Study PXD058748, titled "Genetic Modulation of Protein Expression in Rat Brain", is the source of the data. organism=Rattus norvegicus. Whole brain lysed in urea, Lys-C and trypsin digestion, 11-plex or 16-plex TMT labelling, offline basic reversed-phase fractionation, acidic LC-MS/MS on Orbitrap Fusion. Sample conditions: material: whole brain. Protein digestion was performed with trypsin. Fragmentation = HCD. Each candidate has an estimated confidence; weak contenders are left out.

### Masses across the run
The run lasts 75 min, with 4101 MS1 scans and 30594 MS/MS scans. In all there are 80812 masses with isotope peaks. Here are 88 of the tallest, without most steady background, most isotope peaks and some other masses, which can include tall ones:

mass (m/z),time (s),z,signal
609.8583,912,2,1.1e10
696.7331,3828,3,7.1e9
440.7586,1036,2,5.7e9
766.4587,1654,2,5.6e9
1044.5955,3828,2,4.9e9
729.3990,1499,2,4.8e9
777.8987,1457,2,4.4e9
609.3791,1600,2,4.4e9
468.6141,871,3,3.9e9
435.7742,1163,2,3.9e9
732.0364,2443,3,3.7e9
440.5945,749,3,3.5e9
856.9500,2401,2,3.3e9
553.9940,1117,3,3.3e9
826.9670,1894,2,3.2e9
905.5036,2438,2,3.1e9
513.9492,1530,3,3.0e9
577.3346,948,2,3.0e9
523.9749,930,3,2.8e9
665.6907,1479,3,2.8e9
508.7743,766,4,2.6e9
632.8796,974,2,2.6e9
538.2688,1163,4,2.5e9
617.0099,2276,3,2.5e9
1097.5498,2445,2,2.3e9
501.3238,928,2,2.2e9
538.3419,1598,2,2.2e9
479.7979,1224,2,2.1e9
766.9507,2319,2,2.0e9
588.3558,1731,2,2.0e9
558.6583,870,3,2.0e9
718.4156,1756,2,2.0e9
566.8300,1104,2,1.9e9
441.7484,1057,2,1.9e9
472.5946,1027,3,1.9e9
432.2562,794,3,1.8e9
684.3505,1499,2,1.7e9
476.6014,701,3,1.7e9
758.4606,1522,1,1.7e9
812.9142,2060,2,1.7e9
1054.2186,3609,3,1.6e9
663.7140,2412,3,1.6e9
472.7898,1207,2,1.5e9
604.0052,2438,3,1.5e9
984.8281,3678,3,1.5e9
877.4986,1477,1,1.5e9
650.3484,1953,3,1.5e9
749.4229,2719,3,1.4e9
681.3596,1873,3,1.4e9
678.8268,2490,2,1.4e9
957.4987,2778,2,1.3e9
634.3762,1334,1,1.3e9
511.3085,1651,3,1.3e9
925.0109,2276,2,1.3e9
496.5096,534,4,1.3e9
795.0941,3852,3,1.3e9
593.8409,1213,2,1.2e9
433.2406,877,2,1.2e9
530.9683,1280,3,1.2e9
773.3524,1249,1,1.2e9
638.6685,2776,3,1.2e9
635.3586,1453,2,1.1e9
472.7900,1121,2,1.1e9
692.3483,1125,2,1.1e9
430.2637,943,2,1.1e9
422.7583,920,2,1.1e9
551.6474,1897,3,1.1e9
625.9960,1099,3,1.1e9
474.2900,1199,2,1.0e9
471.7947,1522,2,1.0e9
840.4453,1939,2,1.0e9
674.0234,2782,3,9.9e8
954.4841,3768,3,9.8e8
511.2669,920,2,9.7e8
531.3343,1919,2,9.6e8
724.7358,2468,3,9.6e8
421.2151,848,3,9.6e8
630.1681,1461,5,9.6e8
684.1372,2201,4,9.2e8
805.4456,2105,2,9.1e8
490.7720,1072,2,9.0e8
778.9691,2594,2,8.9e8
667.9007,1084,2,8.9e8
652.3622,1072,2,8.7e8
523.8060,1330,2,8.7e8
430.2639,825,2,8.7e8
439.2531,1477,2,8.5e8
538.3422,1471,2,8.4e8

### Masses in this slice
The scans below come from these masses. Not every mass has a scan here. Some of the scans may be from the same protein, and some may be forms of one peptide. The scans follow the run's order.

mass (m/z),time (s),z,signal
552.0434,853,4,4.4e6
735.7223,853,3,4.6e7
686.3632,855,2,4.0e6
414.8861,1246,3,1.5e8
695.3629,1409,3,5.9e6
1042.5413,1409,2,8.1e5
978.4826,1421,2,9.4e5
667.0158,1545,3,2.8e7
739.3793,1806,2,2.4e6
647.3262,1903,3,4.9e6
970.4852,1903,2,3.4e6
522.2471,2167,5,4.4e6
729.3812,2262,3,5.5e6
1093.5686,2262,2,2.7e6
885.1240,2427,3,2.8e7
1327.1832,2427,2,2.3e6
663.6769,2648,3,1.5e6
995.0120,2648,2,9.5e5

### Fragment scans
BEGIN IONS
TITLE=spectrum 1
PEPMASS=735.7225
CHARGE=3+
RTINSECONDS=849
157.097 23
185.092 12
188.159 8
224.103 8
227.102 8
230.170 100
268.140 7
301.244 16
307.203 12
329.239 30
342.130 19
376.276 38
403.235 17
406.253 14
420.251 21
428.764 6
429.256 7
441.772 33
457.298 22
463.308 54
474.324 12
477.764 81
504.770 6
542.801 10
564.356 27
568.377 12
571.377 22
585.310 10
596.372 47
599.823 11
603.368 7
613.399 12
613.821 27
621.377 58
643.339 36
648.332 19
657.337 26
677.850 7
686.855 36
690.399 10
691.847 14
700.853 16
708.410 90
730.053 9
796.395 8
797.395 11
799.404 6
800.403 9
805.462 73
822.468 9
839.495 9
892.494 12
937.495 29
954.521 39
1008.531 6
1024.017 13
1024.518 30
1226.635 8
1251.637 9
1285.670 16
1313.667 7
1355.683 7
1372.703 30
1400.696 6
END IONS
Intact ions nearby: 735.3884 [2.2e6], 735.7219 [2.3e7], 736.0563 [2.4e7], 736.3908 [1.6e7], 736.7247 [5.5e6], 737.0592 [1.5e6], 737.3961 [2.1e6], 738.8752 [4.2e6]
Assignment: [TMT6plex]-VQRPEDASGGSSPSGTSK[TMT6plex] 99%
Protein: Ena/VASP-like protein (Evl, O08719)
Fragment assignments:
| m/z | ion |
|---|---|
| 157.097 | int SP-28 |
| 185.092 | int SP |
| 227.102 | int PE |
| 230.170 | intact tag |
| 301.244 | a(1) |
| 307.203 | b(3)^2 |
| 329.239 | b(1) |
| 342.130 | int PED |
| 376.276 | y(1) |
| 403.235 | y(6)^2 |
| 420.251 | b(5)^2 |
| 457.298 | b(2) |
| 463.308 | y(2) |
| 477.764 | b(6)^2 |
| 504.770 | b(7)-17^2 |
| 564.356 | y(3) |
| 585.310 | b(9)^2 |
| 596.372 | b(3)-17 |
| 603.368 | y(4)-18 |
| 613.399 | b(3) |
| 613.821 | b(10)^2 |
| 621.377 | y(4) |
| 648.332 | b(11)-18^2 |
| 657.337 | b(11)^2 |
| 690.399 | y(5)-18 |
| 691.847 | b(12)-18^2 |
| 700.853 | b(12)^2 |
| 708.410 | y(5) |
| 730.053 | parent-17^3 |
| 805.462 | y(6) |
| 822.468 | b(5)-17 |
| 839.495 | b(5) |
| 892.494 | y(7) |
| 937.495 | b(6)-17 |
| 954.521 | b(6) |
| 1008.531 | b(7)-17 |
| 1226.635 | b(10) |
| 1251.637 | y(12) |
| 1285.670 | a(11) |
| 1313.667 | b(11) |
| 1372.703 | a(12) |
| 1400.696 | b(12) |

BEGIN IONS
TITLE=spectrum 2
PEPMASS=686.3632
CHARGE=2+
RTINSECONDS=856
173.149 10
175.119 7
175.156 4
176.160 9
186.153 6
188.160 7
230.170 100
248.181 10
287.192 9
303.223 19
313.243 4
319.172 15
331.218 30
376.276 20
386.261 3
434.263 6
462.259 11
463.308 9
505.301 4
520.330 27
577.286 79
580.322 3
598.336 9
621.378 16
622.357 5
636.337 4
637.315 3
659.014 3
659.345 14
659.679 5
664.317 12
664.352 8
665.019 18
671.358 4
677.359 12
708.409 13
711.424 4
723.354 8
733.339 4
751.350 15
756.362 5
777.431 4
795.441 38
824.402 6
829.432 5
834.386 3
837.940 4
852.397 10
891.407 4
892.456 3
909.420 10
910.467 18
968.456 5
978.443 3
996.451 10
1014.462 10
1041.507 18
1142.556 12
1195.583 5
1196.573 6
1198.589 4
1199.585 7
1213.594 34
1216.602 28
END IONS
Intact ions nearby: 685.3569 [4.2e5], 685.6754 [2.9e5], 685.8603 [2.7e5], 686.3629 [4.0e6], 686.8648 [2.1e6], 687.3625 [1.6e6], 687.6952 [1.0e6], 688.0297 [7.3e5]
Assignment: [TMT6plex]-TMDSSTGSK[TMT6plex] 99%
Protein: DnaJ homolog subfamily A member 3, mitochondrial (Dnaja3, A6K4R9)
Fragment assignments:
| m/z | ion |
|---|---|
| 230.170 | intact tag |
| 303.223 | a(1) |
| 331.218 | b(1) |
| 376.276 | y(1) |
| 434.263 | a(2) |
| 462.259 | b(2) |
| 463.308 | y(2) |
| 520.330 | y(3) |
| 577.286 | b(3) |
| 621.378 | y(4) |
| 664.317 | b(4) |
| 677.359 | parent-18^2 |
| 708.409 | y(5) |
| 723.354 | a(5) |
| 733.339 | b(5)-18 |
| 751.350 | b(5) |
| 777.431 | y(6)-18 |
| 795.441 | y(6) |
| 824.402 | a(6) |
| 834.386 | b(6)-18 |
| 852.397 | b(6) |
| 891.407 | b(7)-18 |
| 892.456 | y(7)-18 |
| 909.420 | b(7) |
| 910.467 | y(7) |
| 968.456 | a(8) |
| 978.443 | b(8)-18 |
| 996.451 | b(8) |
| 1041.507 | y(8) |

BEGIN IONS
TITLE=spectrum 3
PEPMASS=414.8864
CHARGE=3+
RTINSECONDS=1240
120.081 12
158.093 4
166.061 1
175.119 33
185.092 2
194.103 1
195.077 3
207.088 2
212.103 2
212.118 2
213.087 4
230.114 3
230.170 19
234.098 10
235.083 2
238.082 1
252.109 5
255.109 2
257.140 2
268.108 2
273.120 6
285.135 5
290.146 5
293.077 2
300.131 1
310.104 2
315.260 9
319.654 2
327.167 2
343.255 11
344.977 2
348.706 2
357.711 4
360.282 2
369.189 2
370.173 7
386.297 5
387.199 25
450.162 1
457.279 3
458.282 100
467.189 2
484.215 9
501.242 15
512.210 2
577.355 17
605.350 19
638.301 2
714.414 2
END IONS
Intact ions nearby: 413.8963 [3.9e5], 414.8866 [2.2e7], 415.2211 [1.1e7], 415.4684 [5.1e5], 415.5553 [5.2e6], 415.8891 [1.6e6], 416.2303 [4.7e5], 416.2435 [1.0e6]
Assignment: [TMT6plex]-IDFHNPDR 99%
Protein: Guanine nucleotide-binding protein G(z) subunit alpha (Gnaz, P19627)
Fragment assignments:
| m/z | ion |
|---|---|
| 120.081 | F immonium |
| 158.093 | y(1)-17 |
| 175.119 | y(1) |
| 185.092 | int PD-28 |
| 194.103 | y(3)^2 |
| 212.103 | int NP |
| 213.087 | int PD |
| 230.170 | intact tag |
| 252.109 | int HN |
| 257.140 | int FH-28 |
| 273.120 | y(2)-17 |
| 285.135 | int FH |
| 290.146 | y(2) |
| 315.260 | a(1) |
| 319.654 | y(5)^2 |
| 343.255 | b(1) |
| 369.189 | y(3)-18 |
| 370.173 | y(3)-17 |
| 387.199 | y(3) |
| 458.282 | b(2) |
| 484.215 | y(4)-17 |
| 501.242 | y(4) |
| 577.355 | a(3) |
| 605.350 | b(3) |
| 638.301 | y(5) |

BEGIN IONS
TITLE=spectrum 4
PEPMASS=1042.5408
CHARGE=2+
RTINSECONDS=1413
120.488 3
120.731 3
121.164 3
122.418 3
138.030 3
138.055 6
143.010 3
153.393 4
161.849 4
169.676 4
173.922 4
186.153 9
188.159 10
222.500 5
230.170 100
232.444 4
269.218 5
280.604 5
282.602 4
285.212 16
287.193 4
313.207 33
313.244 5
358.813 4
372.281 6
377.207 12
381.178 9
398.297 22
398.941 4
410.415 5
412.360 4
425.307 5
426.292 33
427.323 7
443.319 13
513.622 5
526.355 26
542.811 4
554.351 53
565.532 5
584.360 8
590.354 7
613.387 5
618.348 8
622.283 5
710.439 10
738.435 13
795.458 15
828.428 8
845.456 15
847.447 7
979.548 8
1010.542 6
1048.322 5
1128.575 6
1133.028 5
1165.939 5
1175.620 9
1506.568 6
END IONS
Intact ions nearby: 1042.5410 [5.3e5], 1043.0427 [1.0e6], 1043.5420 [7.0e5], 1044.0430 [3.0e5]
Assignment: [TMT6plex]-M[Oxidation]LQPSGPPADK[TMT6plex]PEEN 90%
Protein: Splicing factor 3B subunit 5 (Sf3b5, A6JP52)
Fragment assignments:
| m/z | ion |
|---|---|
| 230.170 | intact tag |
| 377.207 | b(1) |
| 426.292 | b(2)-64 |
| 554.351 | b(3)-64 |
| 590.354 | a(3) |
| 618.348 | b(3) |
| 738.435 | b(5)-64 |
| 795.458 | b(6)-64 |
| 828.428 | y(5)-17 |
| 845.456 | y(5) |
| 1010.542 | parent-64^2 |
| 1128.575 | y(8) |
| 1175.620 | b(10)-64 |

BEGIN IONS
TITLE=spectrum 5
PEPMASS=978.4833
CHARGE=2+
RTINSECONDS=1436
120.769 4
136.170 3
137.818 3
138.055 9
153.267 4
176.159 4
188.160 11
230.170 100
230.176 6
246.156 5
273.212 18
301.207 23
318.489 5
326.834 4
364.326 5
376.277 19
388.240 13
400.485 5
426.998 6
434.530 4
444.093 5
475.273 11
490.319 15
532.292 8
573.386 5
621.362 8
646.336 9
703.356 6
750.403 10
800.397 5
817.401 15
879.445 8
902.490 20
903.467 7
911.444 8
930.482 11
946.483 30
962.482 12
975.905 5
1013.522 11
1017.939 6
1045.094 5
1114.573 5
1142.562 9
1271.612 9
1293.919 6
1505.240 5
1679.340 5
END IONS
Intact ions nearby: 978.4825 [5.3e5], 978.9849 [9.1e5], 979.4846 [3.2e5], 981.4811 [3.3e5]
Assignment: [TMT6plex]-ASSGGGGGGLM[Oxidation]EEMNK[TMT6plex] 99%
Protein: Ena/VASP-like protein (Evl, O08719)
Fragment assignments:
| m/z | ion |
|---|---|
| 230.170 | intact tag |
| 273.212 | a(1) |
| 301.207 | b(1) |
| 376.277 | y(1) |
| 388.240 | b(2) |
| 475.273 | b(3) |
| 490.319 | y(2) |
| 532.292 | b(4) |
| 621.362 | y(3) |
| 646.336 | b(6) |
| 703.356 | b(7) |
| 750.403 | y(4) |
| 817.401 | b(9) |
| 879.445 | y(5) |
| 902.490 | a(10) |
| 930.482 | b(10) |
| 946.483 | parent-64^2 |
| 962.482 | y(6)-64 |
| 1013.522 | b(11)-64 |
| 1142.562 | b(12)-64 |
| 1271.612 | b(13)-64 |

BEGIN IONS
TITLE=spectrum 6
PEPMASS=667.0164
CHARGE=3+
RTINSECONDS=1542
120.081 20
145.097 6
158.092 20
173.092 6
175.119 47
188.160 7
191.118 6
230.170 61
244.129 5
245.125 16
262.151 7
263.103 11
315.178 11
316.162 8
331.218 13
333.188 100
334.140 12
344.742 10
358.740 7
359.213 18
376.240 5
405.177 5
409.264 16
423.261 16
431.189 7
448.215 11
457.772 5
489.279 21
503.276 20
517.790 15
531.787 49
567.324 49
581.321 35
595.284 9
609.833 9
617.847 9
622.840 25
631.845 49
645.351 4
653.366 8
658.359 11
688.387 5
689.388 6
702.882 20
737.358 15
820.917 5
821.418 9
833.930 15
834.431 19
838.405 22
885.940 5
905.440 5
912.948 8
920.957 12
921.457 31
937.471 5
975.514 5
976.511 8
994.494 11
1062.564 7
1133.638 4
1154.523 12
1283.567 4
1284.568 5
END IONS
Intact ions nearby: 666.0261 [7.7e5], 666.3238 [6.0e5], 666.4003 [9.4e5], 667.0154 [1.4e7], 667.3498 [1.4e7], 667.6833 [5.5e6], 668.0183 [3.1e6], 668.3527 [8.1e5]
Assignment: [TMT6plex]-EK[TMT6plex]EC[Carbamidomethyl]GVTAAFDASR 99%
Protein: Numb-like protein (Numbl, A1L1I3)
Fragment assignments:
| m/z | ion |
|---|---|
| 120.081 | F immonium |
| 145.097 | int TA-28 |
| 158.092 | y(1)-17 |
| 173.092 | int TA |
| 175.119 | y(1) |
| 230.170 | intact tag |
| 244.129 | int TAA |
| 245.125 | y(2)-17 |
| 262.151 | y(2) |
| 263.103 | int FD |
| 315.178 | y(3)-18 |
| 316.162 | y(3)-17 |
| 331.218 | a(1) |
| 333.188 | y(3) |
| 334.140 | int AFD |
| 358.740 | b(2)^2 |
| 359.213 | b(1) |
| 405.177 | int AAFD |
| 423.261 | b(3)^2 |
| 431.189 | y(4)-17 |
| 448.215 | y(4) |
| 503.276 | b(4)^2 |
| 531.787 | b(5)^2 |
| 581.321 | b(6)^2 |
| 595.284 | y(5) |
| 622.840 | b(7)-18^2 |
| 631.845 | b(7)^2 |
| 658.359 | b(8)-18^2 |
| 702.882 | b(9)^2 |
| 737.358 | y(7) |
| 820.917 | y(13)^2 |
| 821.418 | y(13)^2 M+1 |
| 833.930 | b(11)^2 |
| 834.431 | b(11)^2 M+1 |
| 838.405 | y(8) |
| 937.471 | y(9) |
| 994.494 | y(10) |
| 1062.564 | b(5) |
| 1154.523 | y(11) |
| 1283.567 | y(12) |
| 1284.568 | y(12) M+1 |

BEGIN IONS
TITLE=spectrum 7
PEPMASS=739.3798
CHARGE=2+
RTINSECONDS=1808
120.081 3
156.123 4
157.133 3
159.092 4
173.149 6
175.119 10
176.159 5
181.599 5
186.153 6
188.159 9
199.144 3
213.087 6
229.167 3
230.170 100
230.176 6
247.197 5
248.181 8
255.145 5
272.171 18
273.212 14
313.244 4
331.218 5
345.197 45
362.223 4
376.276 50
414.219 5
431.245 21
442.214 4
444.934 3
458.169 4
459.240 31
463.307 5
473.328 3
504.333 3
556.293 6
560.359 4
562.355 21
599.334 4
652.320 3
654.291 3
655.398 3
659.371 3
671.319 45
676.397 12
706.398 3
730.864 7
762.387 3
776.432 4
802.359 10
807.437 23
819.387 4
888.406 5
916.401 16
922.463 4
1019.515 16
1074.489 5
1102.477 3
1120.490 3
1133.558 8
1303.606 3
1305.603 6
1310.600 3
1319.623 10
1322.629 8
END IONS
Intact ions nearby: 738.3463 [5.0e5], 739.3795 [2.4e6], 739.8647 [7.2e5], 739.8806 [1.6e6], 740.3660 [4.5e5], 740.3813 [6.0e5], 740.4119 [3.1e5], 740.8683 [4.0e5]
Assignment: [TMT6plex]-DNPDMNWK[TMT6plex] 99%
Protein: DnaJ heat shock protein family (Hsp40) member C13 (Dnajc13, A0A8I6AFJ7)
Fragment assignments:
| m/z | ion |
|---|---|
| 159.092 | W immonium |
| 213.087 | int PD |
| 230.170 | intact tag |
| 345.197 | b(1) |
| 376.276 | y(1) |
| 431.245 | a(2) |
| 442.214 | b(2)-17 |
| 458.169 | int NPDM |
| 459.240 | b(2) |
| 556.293 | b(3) |
| 562.355 | y(2) |
| 654.291 | b(4)-17 |
| 659.371 | y(3)-17 |
| 671.319 | b(4) |
| 676.397 | y(3) |
| 730.864 | parent-17^2 |
| 802.359 | b(5) |
| 807.437 | y(4) |
| 888.406 | a(6) |
| 916.401 | b(6) |
| 922.463 | y(5) |
| 1019.515 | y(6) |
| 1074.489 | a(7) |
| 1102.477 | b(7) |
| 1133.558 | y(7) |

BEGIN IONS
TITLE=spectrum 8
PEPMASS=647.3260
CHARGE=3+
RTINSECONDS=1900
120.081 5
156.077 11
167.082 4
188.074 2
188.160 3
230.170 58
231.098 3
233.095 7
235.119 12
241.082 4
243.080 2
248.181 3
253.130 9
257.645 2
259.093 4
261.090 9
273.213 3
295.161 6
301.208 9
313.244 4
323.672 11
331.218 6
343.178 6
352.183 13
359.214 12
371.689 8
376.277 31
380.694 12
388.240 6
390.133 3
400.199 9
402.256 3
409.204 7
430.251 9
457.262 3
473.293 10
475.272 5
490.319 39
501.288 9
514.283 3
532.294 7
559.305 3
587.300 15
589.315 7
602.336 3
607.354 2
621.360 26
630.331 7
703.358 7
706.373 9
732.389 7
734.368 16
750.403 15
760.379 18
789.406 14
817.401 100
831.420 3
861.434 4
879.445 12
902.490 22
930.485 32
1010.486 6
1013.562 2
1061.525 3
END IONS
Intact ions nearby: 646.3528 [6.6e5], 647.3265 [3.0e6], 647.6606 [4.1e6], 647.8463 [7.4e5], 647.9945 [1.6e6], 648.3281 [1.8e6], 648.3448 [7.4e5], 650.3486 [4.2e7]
Against scan 5, this peptide measures about 16.00 Da lighter. Recurring here: that scan's b(7), b(9), b(10), y(1), y(2), y(3), y(4) and y(5).
Assignment: [TMT6plex]-ASSGGGGGGLMEEMNK[TMT6plex] 99%
Protein: Ena/VASP-like protein (Evl, O08719)
Fragment assignments:
| m/z | ion |
|---|---|
| 230.170 | intact tag |
| 231.098 | int EE-28 |
| 233.095 | int ME-28 |
| 241.082 | int EE-18 |
| 243.080 | int ME-18 |
| 259.093 | int EE |
| 261.090 | int ME |
| 273.213 | a(1) |
| 301.208 | b(1) |
| 376.277 | y(1) |
| 388.240 | b(2) |
| 390.133 | int MEE |
| 457.262 | b(3)-18 |
| 473.293 | y(2)-17 |
| 475.272 | b(3) |
| 490.319 | y(2) |
| 514.283 | b(4)-18 |
| 532.294 | b(4) |
| 589.315 | b(5) |
| 621.360 | y(3) |
| 703.358 | b(7) |
| 732.389 | y(4)-18 |
| 750.403 | y(4) |
| 760.379 | b(8) |
| 789.406 | a(9) |
| 817.401 | b(9) |
| 861.434 | y(5)-18 |
| 879.445 | y(5) |
| 902.490 | a(10) |
| 930.485 | b(10) |
| 1010.486 | y(6) |
| 1061.525 | b(11) |

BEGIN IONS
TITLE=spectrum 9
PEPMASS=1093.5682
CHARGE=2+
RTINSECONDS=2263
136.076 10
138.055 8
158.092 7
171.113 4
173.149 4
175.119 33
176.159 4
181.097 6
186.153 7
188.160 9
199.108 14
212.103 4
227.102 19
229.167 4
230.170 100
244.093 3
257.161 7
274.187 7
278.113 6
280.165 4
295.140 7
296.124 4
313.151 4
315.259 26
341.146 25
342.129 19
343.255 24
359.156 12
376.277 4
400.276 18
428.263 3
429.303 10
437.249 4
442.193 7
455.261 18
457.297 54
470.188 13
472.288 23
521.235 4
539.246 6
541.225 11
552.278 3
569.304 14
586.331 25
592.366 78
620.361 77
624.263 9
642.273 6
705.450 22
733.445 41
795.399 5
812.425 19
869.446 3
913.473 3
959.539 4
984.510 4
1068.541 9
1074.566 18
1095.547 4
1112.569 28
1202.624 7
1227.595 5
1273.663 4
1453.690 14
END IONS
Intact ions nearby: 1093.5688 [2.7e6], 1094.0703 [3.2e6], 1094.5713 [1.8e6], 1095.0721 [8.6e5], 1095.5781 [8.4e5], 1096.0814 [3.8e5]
Assignment: [TMT6plex]-LGGYLPEDQATPENPTVR 99%
Protein: DnaJ heat shock protein family (Hsp40) member C13 (Dnajc13, A0A8I6AFJ7)
Fragment assignments:
| m/z | ion |
|---|---|
| 136.076 | Y immonium |
| 158.092 | y(1)-17 |
| 171.113 | int TP-28 |
| 175.119 | y(1) |
| 181.097 | int TP-18 |
| 199.108 | int TP |
| 212.103 | int NP |
| 227.102 | int PE |
| 230.170 | intact tag |
| 244.093 | int DQ |
| 257.161 | y(2)-17 |
| 274.187 | y(2) |
| 278.113 | int GGY |
| 295.140 | int NPT-18 |
| 313.151 | int NPT |
| 315.259 | a(1) |
| 341.146 | int PEN |
| 342.129 | int PED |
| 343.255 | b(1) |
| 400.276 | b(2) |
| 429.303 | a(3) |
| 442.193 | int TPEN |
| 455.261 | y(4)-17 |
| 457.297 | b(3) |
| 470.188 | int PEDQ |
| 472.288 | y(4) |
| 539.246 | int PENPT |
| 541.225 | int PEDQA |
| 569.304 | y(5)-17 |
| 586.331 | y(5) |
| 592.366 | a(4) |
| 620.361 | b(4) |
| 642.273 | int PEDQAT |
| 705.450 | a(5) |
| 733.445 | b(5) |
| 795.399 | y(7)-17 |
| 812.425 | y(7) |
| 913.473 | y(8) |
| 959.539 | b(7) |
| 984.510 | y(9) |
| 1074.566 | b(8) |
| 1095.547 | y(10)-17 |
| 1112.569 | y(10) |
| 1202.624 | b(9) |
| 1227.595 | y(11) |
| 1273.663 | b(10) |
| 1453.690 | y(13) |

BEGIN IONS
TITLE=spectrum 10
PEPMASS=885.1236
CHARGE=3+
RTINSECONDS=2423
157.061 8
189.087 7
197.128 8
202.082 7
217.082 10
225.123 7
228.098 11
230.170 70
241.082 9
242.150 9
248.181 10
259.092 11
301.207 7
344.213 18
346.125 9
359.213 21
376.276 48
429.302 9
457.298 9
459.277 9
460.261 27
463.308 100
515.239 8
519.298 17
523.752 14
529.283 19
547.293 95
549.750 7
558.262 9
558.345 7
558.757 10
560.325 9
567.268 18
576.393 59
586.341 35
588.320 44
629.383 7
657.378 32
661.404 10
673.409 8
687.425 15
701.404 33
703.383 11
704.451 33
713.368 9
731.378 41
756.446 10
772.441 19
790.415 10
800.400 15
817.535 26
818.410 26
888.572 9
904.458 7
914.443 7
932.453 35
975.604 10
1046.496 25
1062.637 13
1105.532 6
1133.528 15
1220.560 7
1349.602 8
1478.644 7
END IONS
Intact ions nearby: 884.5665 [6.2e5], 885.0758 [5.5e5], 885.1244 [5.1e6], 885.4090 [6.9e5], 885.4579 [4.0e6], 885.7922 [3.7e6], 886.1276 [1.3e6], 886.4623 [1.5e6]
Assignment: [TMT6plex]-ETSPSSNNSSEELSSALQLSK[TMT6plex] 99%
Protein: N-terminal EF-hand calcium-binding protein 1 (Necab1, Q9ESB5)
Fragment assignments:
| m/z | ion |
|---|---|
| 189.087 | int TS |
| 202.082 | int SN |
| 217.082 | int SE |
| 230.170 | intact tag |
| 241.082 | int EE-18 |
| 242.150 | int LQ |
| 259.092 | int EE |
| 344.213 | y(4)-17^2 |
| 346.125 | int SEE |
| 359.213 | b(1) |
| 376.276 | y(1) |
| 460.261 | b(2) |
| 463.308 | y(2) |
| 519.298 | a(3) |
| 529.283 | b(3)-18 |
| 547.293 | b(3) |
| 576.393 | y(3) |
| 687.425 | y(4)-17 |
| 703.383 | a(5) |
| 704.451 | y(4) |
| 713.368 | b(5)-18 |
| 731.378 | b(5) |
| 790.415 | a(6) |
| 800.400 | b(6)-18 |
| 817.535 | y(5) |
| 818.410 | b(6) |
| 888.572 | y(6) |
| 904.458 | a(7) |
| 914.443 | b(7)-18 |
| 932.453 | b(7) |
| 975.604 | y(7) |
| 1046.496 | b(8) |
| 1062.637 | y(8) |
| 1105.532 | a(9) |
| 1133.528 | b(9) |
| 1220.560 | b(10) |
| 1349.602 | b(11) |
| 1478.644 | b(12) |

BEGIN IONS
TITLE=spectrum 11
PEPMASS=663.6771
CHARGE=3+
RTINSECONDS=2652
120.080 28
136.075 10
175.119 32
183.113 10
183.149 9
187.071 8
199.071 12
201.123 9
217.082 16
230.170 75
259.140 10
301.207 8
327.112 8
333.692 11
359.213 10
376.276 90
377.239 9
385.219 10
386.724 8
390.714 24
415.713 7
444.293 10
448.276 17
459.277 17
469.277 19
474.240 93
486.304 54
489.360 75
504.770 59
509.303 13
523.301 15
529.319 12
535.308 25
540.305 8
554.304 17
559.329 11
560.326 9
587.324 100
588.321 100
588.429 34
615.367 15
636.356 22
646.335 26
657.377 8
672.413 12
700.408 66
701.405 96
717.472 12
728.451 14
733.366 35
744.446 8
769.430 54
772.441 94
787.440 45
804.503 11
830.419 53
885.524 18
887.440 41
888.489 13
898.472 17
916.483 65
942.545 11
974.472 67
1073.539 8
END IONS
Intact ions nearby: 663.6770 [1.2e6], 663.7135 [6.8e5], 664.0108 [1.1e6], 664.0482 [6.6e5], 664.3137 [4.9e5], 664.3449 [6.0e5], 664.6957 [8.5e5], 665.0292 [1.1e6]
Assignment: [TMT6plex]-EDLLSEVSGPSC[Carbamidomethyl]PLTR 99%
Protein: Voltage-dependent T-type calcium channel subunit alpha-1G (Cacna1g, O54898)
Fragment assignments:
| m/z | ion |
|---|---|
| 175.119 | y(1) |
| 183.113 | int LS-18 |
| 199.071 | int SE-18 |
| 201.123 | int LS |
| 217.082 | int SE |
| 230.170 | intact tag |
| 259.140 | y(2)-17 |
| 359.213 | b(1) |
| 415.713 | y(7)^2 |
| 469.277 | y(4)-17 |
| 474.240 | b(2) |
| 486.304 | y(4) |
| 559.329 | a(3) |
| 587.324 | b(3) |
| 646.335 | y(5) |
| 672.413 | a(4) |
| 700.408 | b(4) |
| 733.366 | y(6) |
| 769.430 | b(5)-18 |
| 787.440 | b(5) |
| 830.419 | y(7) |
| 887.440 | y(8) |
| 888.489 | a(6) |
| 898.472 | b(6)-18 |
| 916.483 | b(6) |
| 974.472 | y(9) |
| 1073.539 | y(10) |
Another precursor seems to contribute: [TMT6plex]-ASAELALGENSEVLK[TMT6plex], 3+, precursor 663.71. Ions: y(1) 376.276, b(3) 459.277, y(2) 489.360, b(4) 588.321, y(3) 588.429, b(5) 701.405, y(4) 717.472, b(6) 772.441, y(5) 804.503, b(7) 885.524, b(8) 942.545

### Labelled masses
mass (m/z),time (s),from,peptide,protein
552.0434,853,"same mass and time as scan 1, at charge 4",[TMT6plex]-VQRPEDASGGSSPSGTSK[TMT6plex],Evl
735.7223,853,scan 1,[TMT6plex]-VQRPEDASGGSSPSGTSK[TMT6plex],Evl
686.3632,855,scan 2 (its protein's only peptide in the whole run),[TMT6plex]-TMDSSTGSK[TMT6plex],Dnaja3 (rests on one peptide)
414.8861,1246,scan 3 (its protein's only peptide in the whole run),[TMT6plex]-IDFHNPDR,Gnaz (rests on one peptide)
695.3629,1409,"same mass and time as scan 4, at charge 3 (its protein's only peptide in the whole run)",[TMT6plex]-M[Oxidation]LQPSGPPADK[TMT6plex]PEEN,Sf3b5 (rests on one peptide)
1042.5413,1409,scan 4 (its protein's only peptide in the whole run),[TMT6plex]-M[Oxidation]LQPSGPPADK[TMT6plex]PEEN,Sf3b5 (rests on one peptide)
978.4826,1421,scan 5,[TMT6plex]-ASSGGGGGGLM[Oxidation]EEMNK[TMT6plex],Evl
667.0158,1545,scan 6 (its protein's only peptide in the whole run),[TMT6plex]-EK[TMT6plex]EC[Carbamidomethyl]GVTAAFDASR,Numbl (rests on one peptide)
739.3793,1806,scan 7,[TMT6plex]-DNPDMNWK[TMT6plex],Dnajc13
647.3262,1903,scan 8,[TMT6plex]-ASSGGGGGGLMEEMNK[TMT6plex],Evl
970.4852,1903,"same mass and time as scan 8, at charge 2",[TMT6plex]-ASSGGGGGGLMEEMNK[TMT6plex],Evl
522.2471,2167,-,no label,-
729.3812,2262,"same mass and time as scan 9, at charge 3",[TMT6plex]-LGGYLPEDQATPENPTVR,Dnajc13
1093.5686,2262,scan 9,[TMT6plex]-LGGYLPEDQATPENPTVR,Dnajc13
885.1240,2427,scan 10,[TMT6plex]-ETSPSSNNSSEELSSALQLSK[TMT6plex],Necab1
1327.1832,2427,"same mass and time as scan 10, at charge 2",[TMT6plex]-ETSPSSNNSSEELSSALQLSK[TMT6plex],Necab1
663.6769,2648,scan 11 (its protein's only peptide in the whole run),[TMT6plex]-EDLLSEVSGPSC[Carbamidomethyl]PLTR,Cacna1g (rests on one peptide)
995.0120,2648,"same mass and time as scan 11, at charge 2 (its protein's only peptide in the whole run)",[TMT6plex]-EDLLSEVSGPSC[Carbamidomethyl]PLTR,Cacna1g (rests on one peptide)

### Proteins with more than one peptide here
- Scans 1, 5 and 8: 2 peptides of Ena/VASP-like protein (Evl, O08719). These scans cover residues 239-256 and 262-277 of its 420 residues.
- Scans 7 and 9: 2 peptides of DnaJ heat shock protein family (Hsp40) member C13 (Dnajc13, A0A8I6AFJ7). These scans cover residues 1597-1614 and 1963-1970 of its 2251 residues.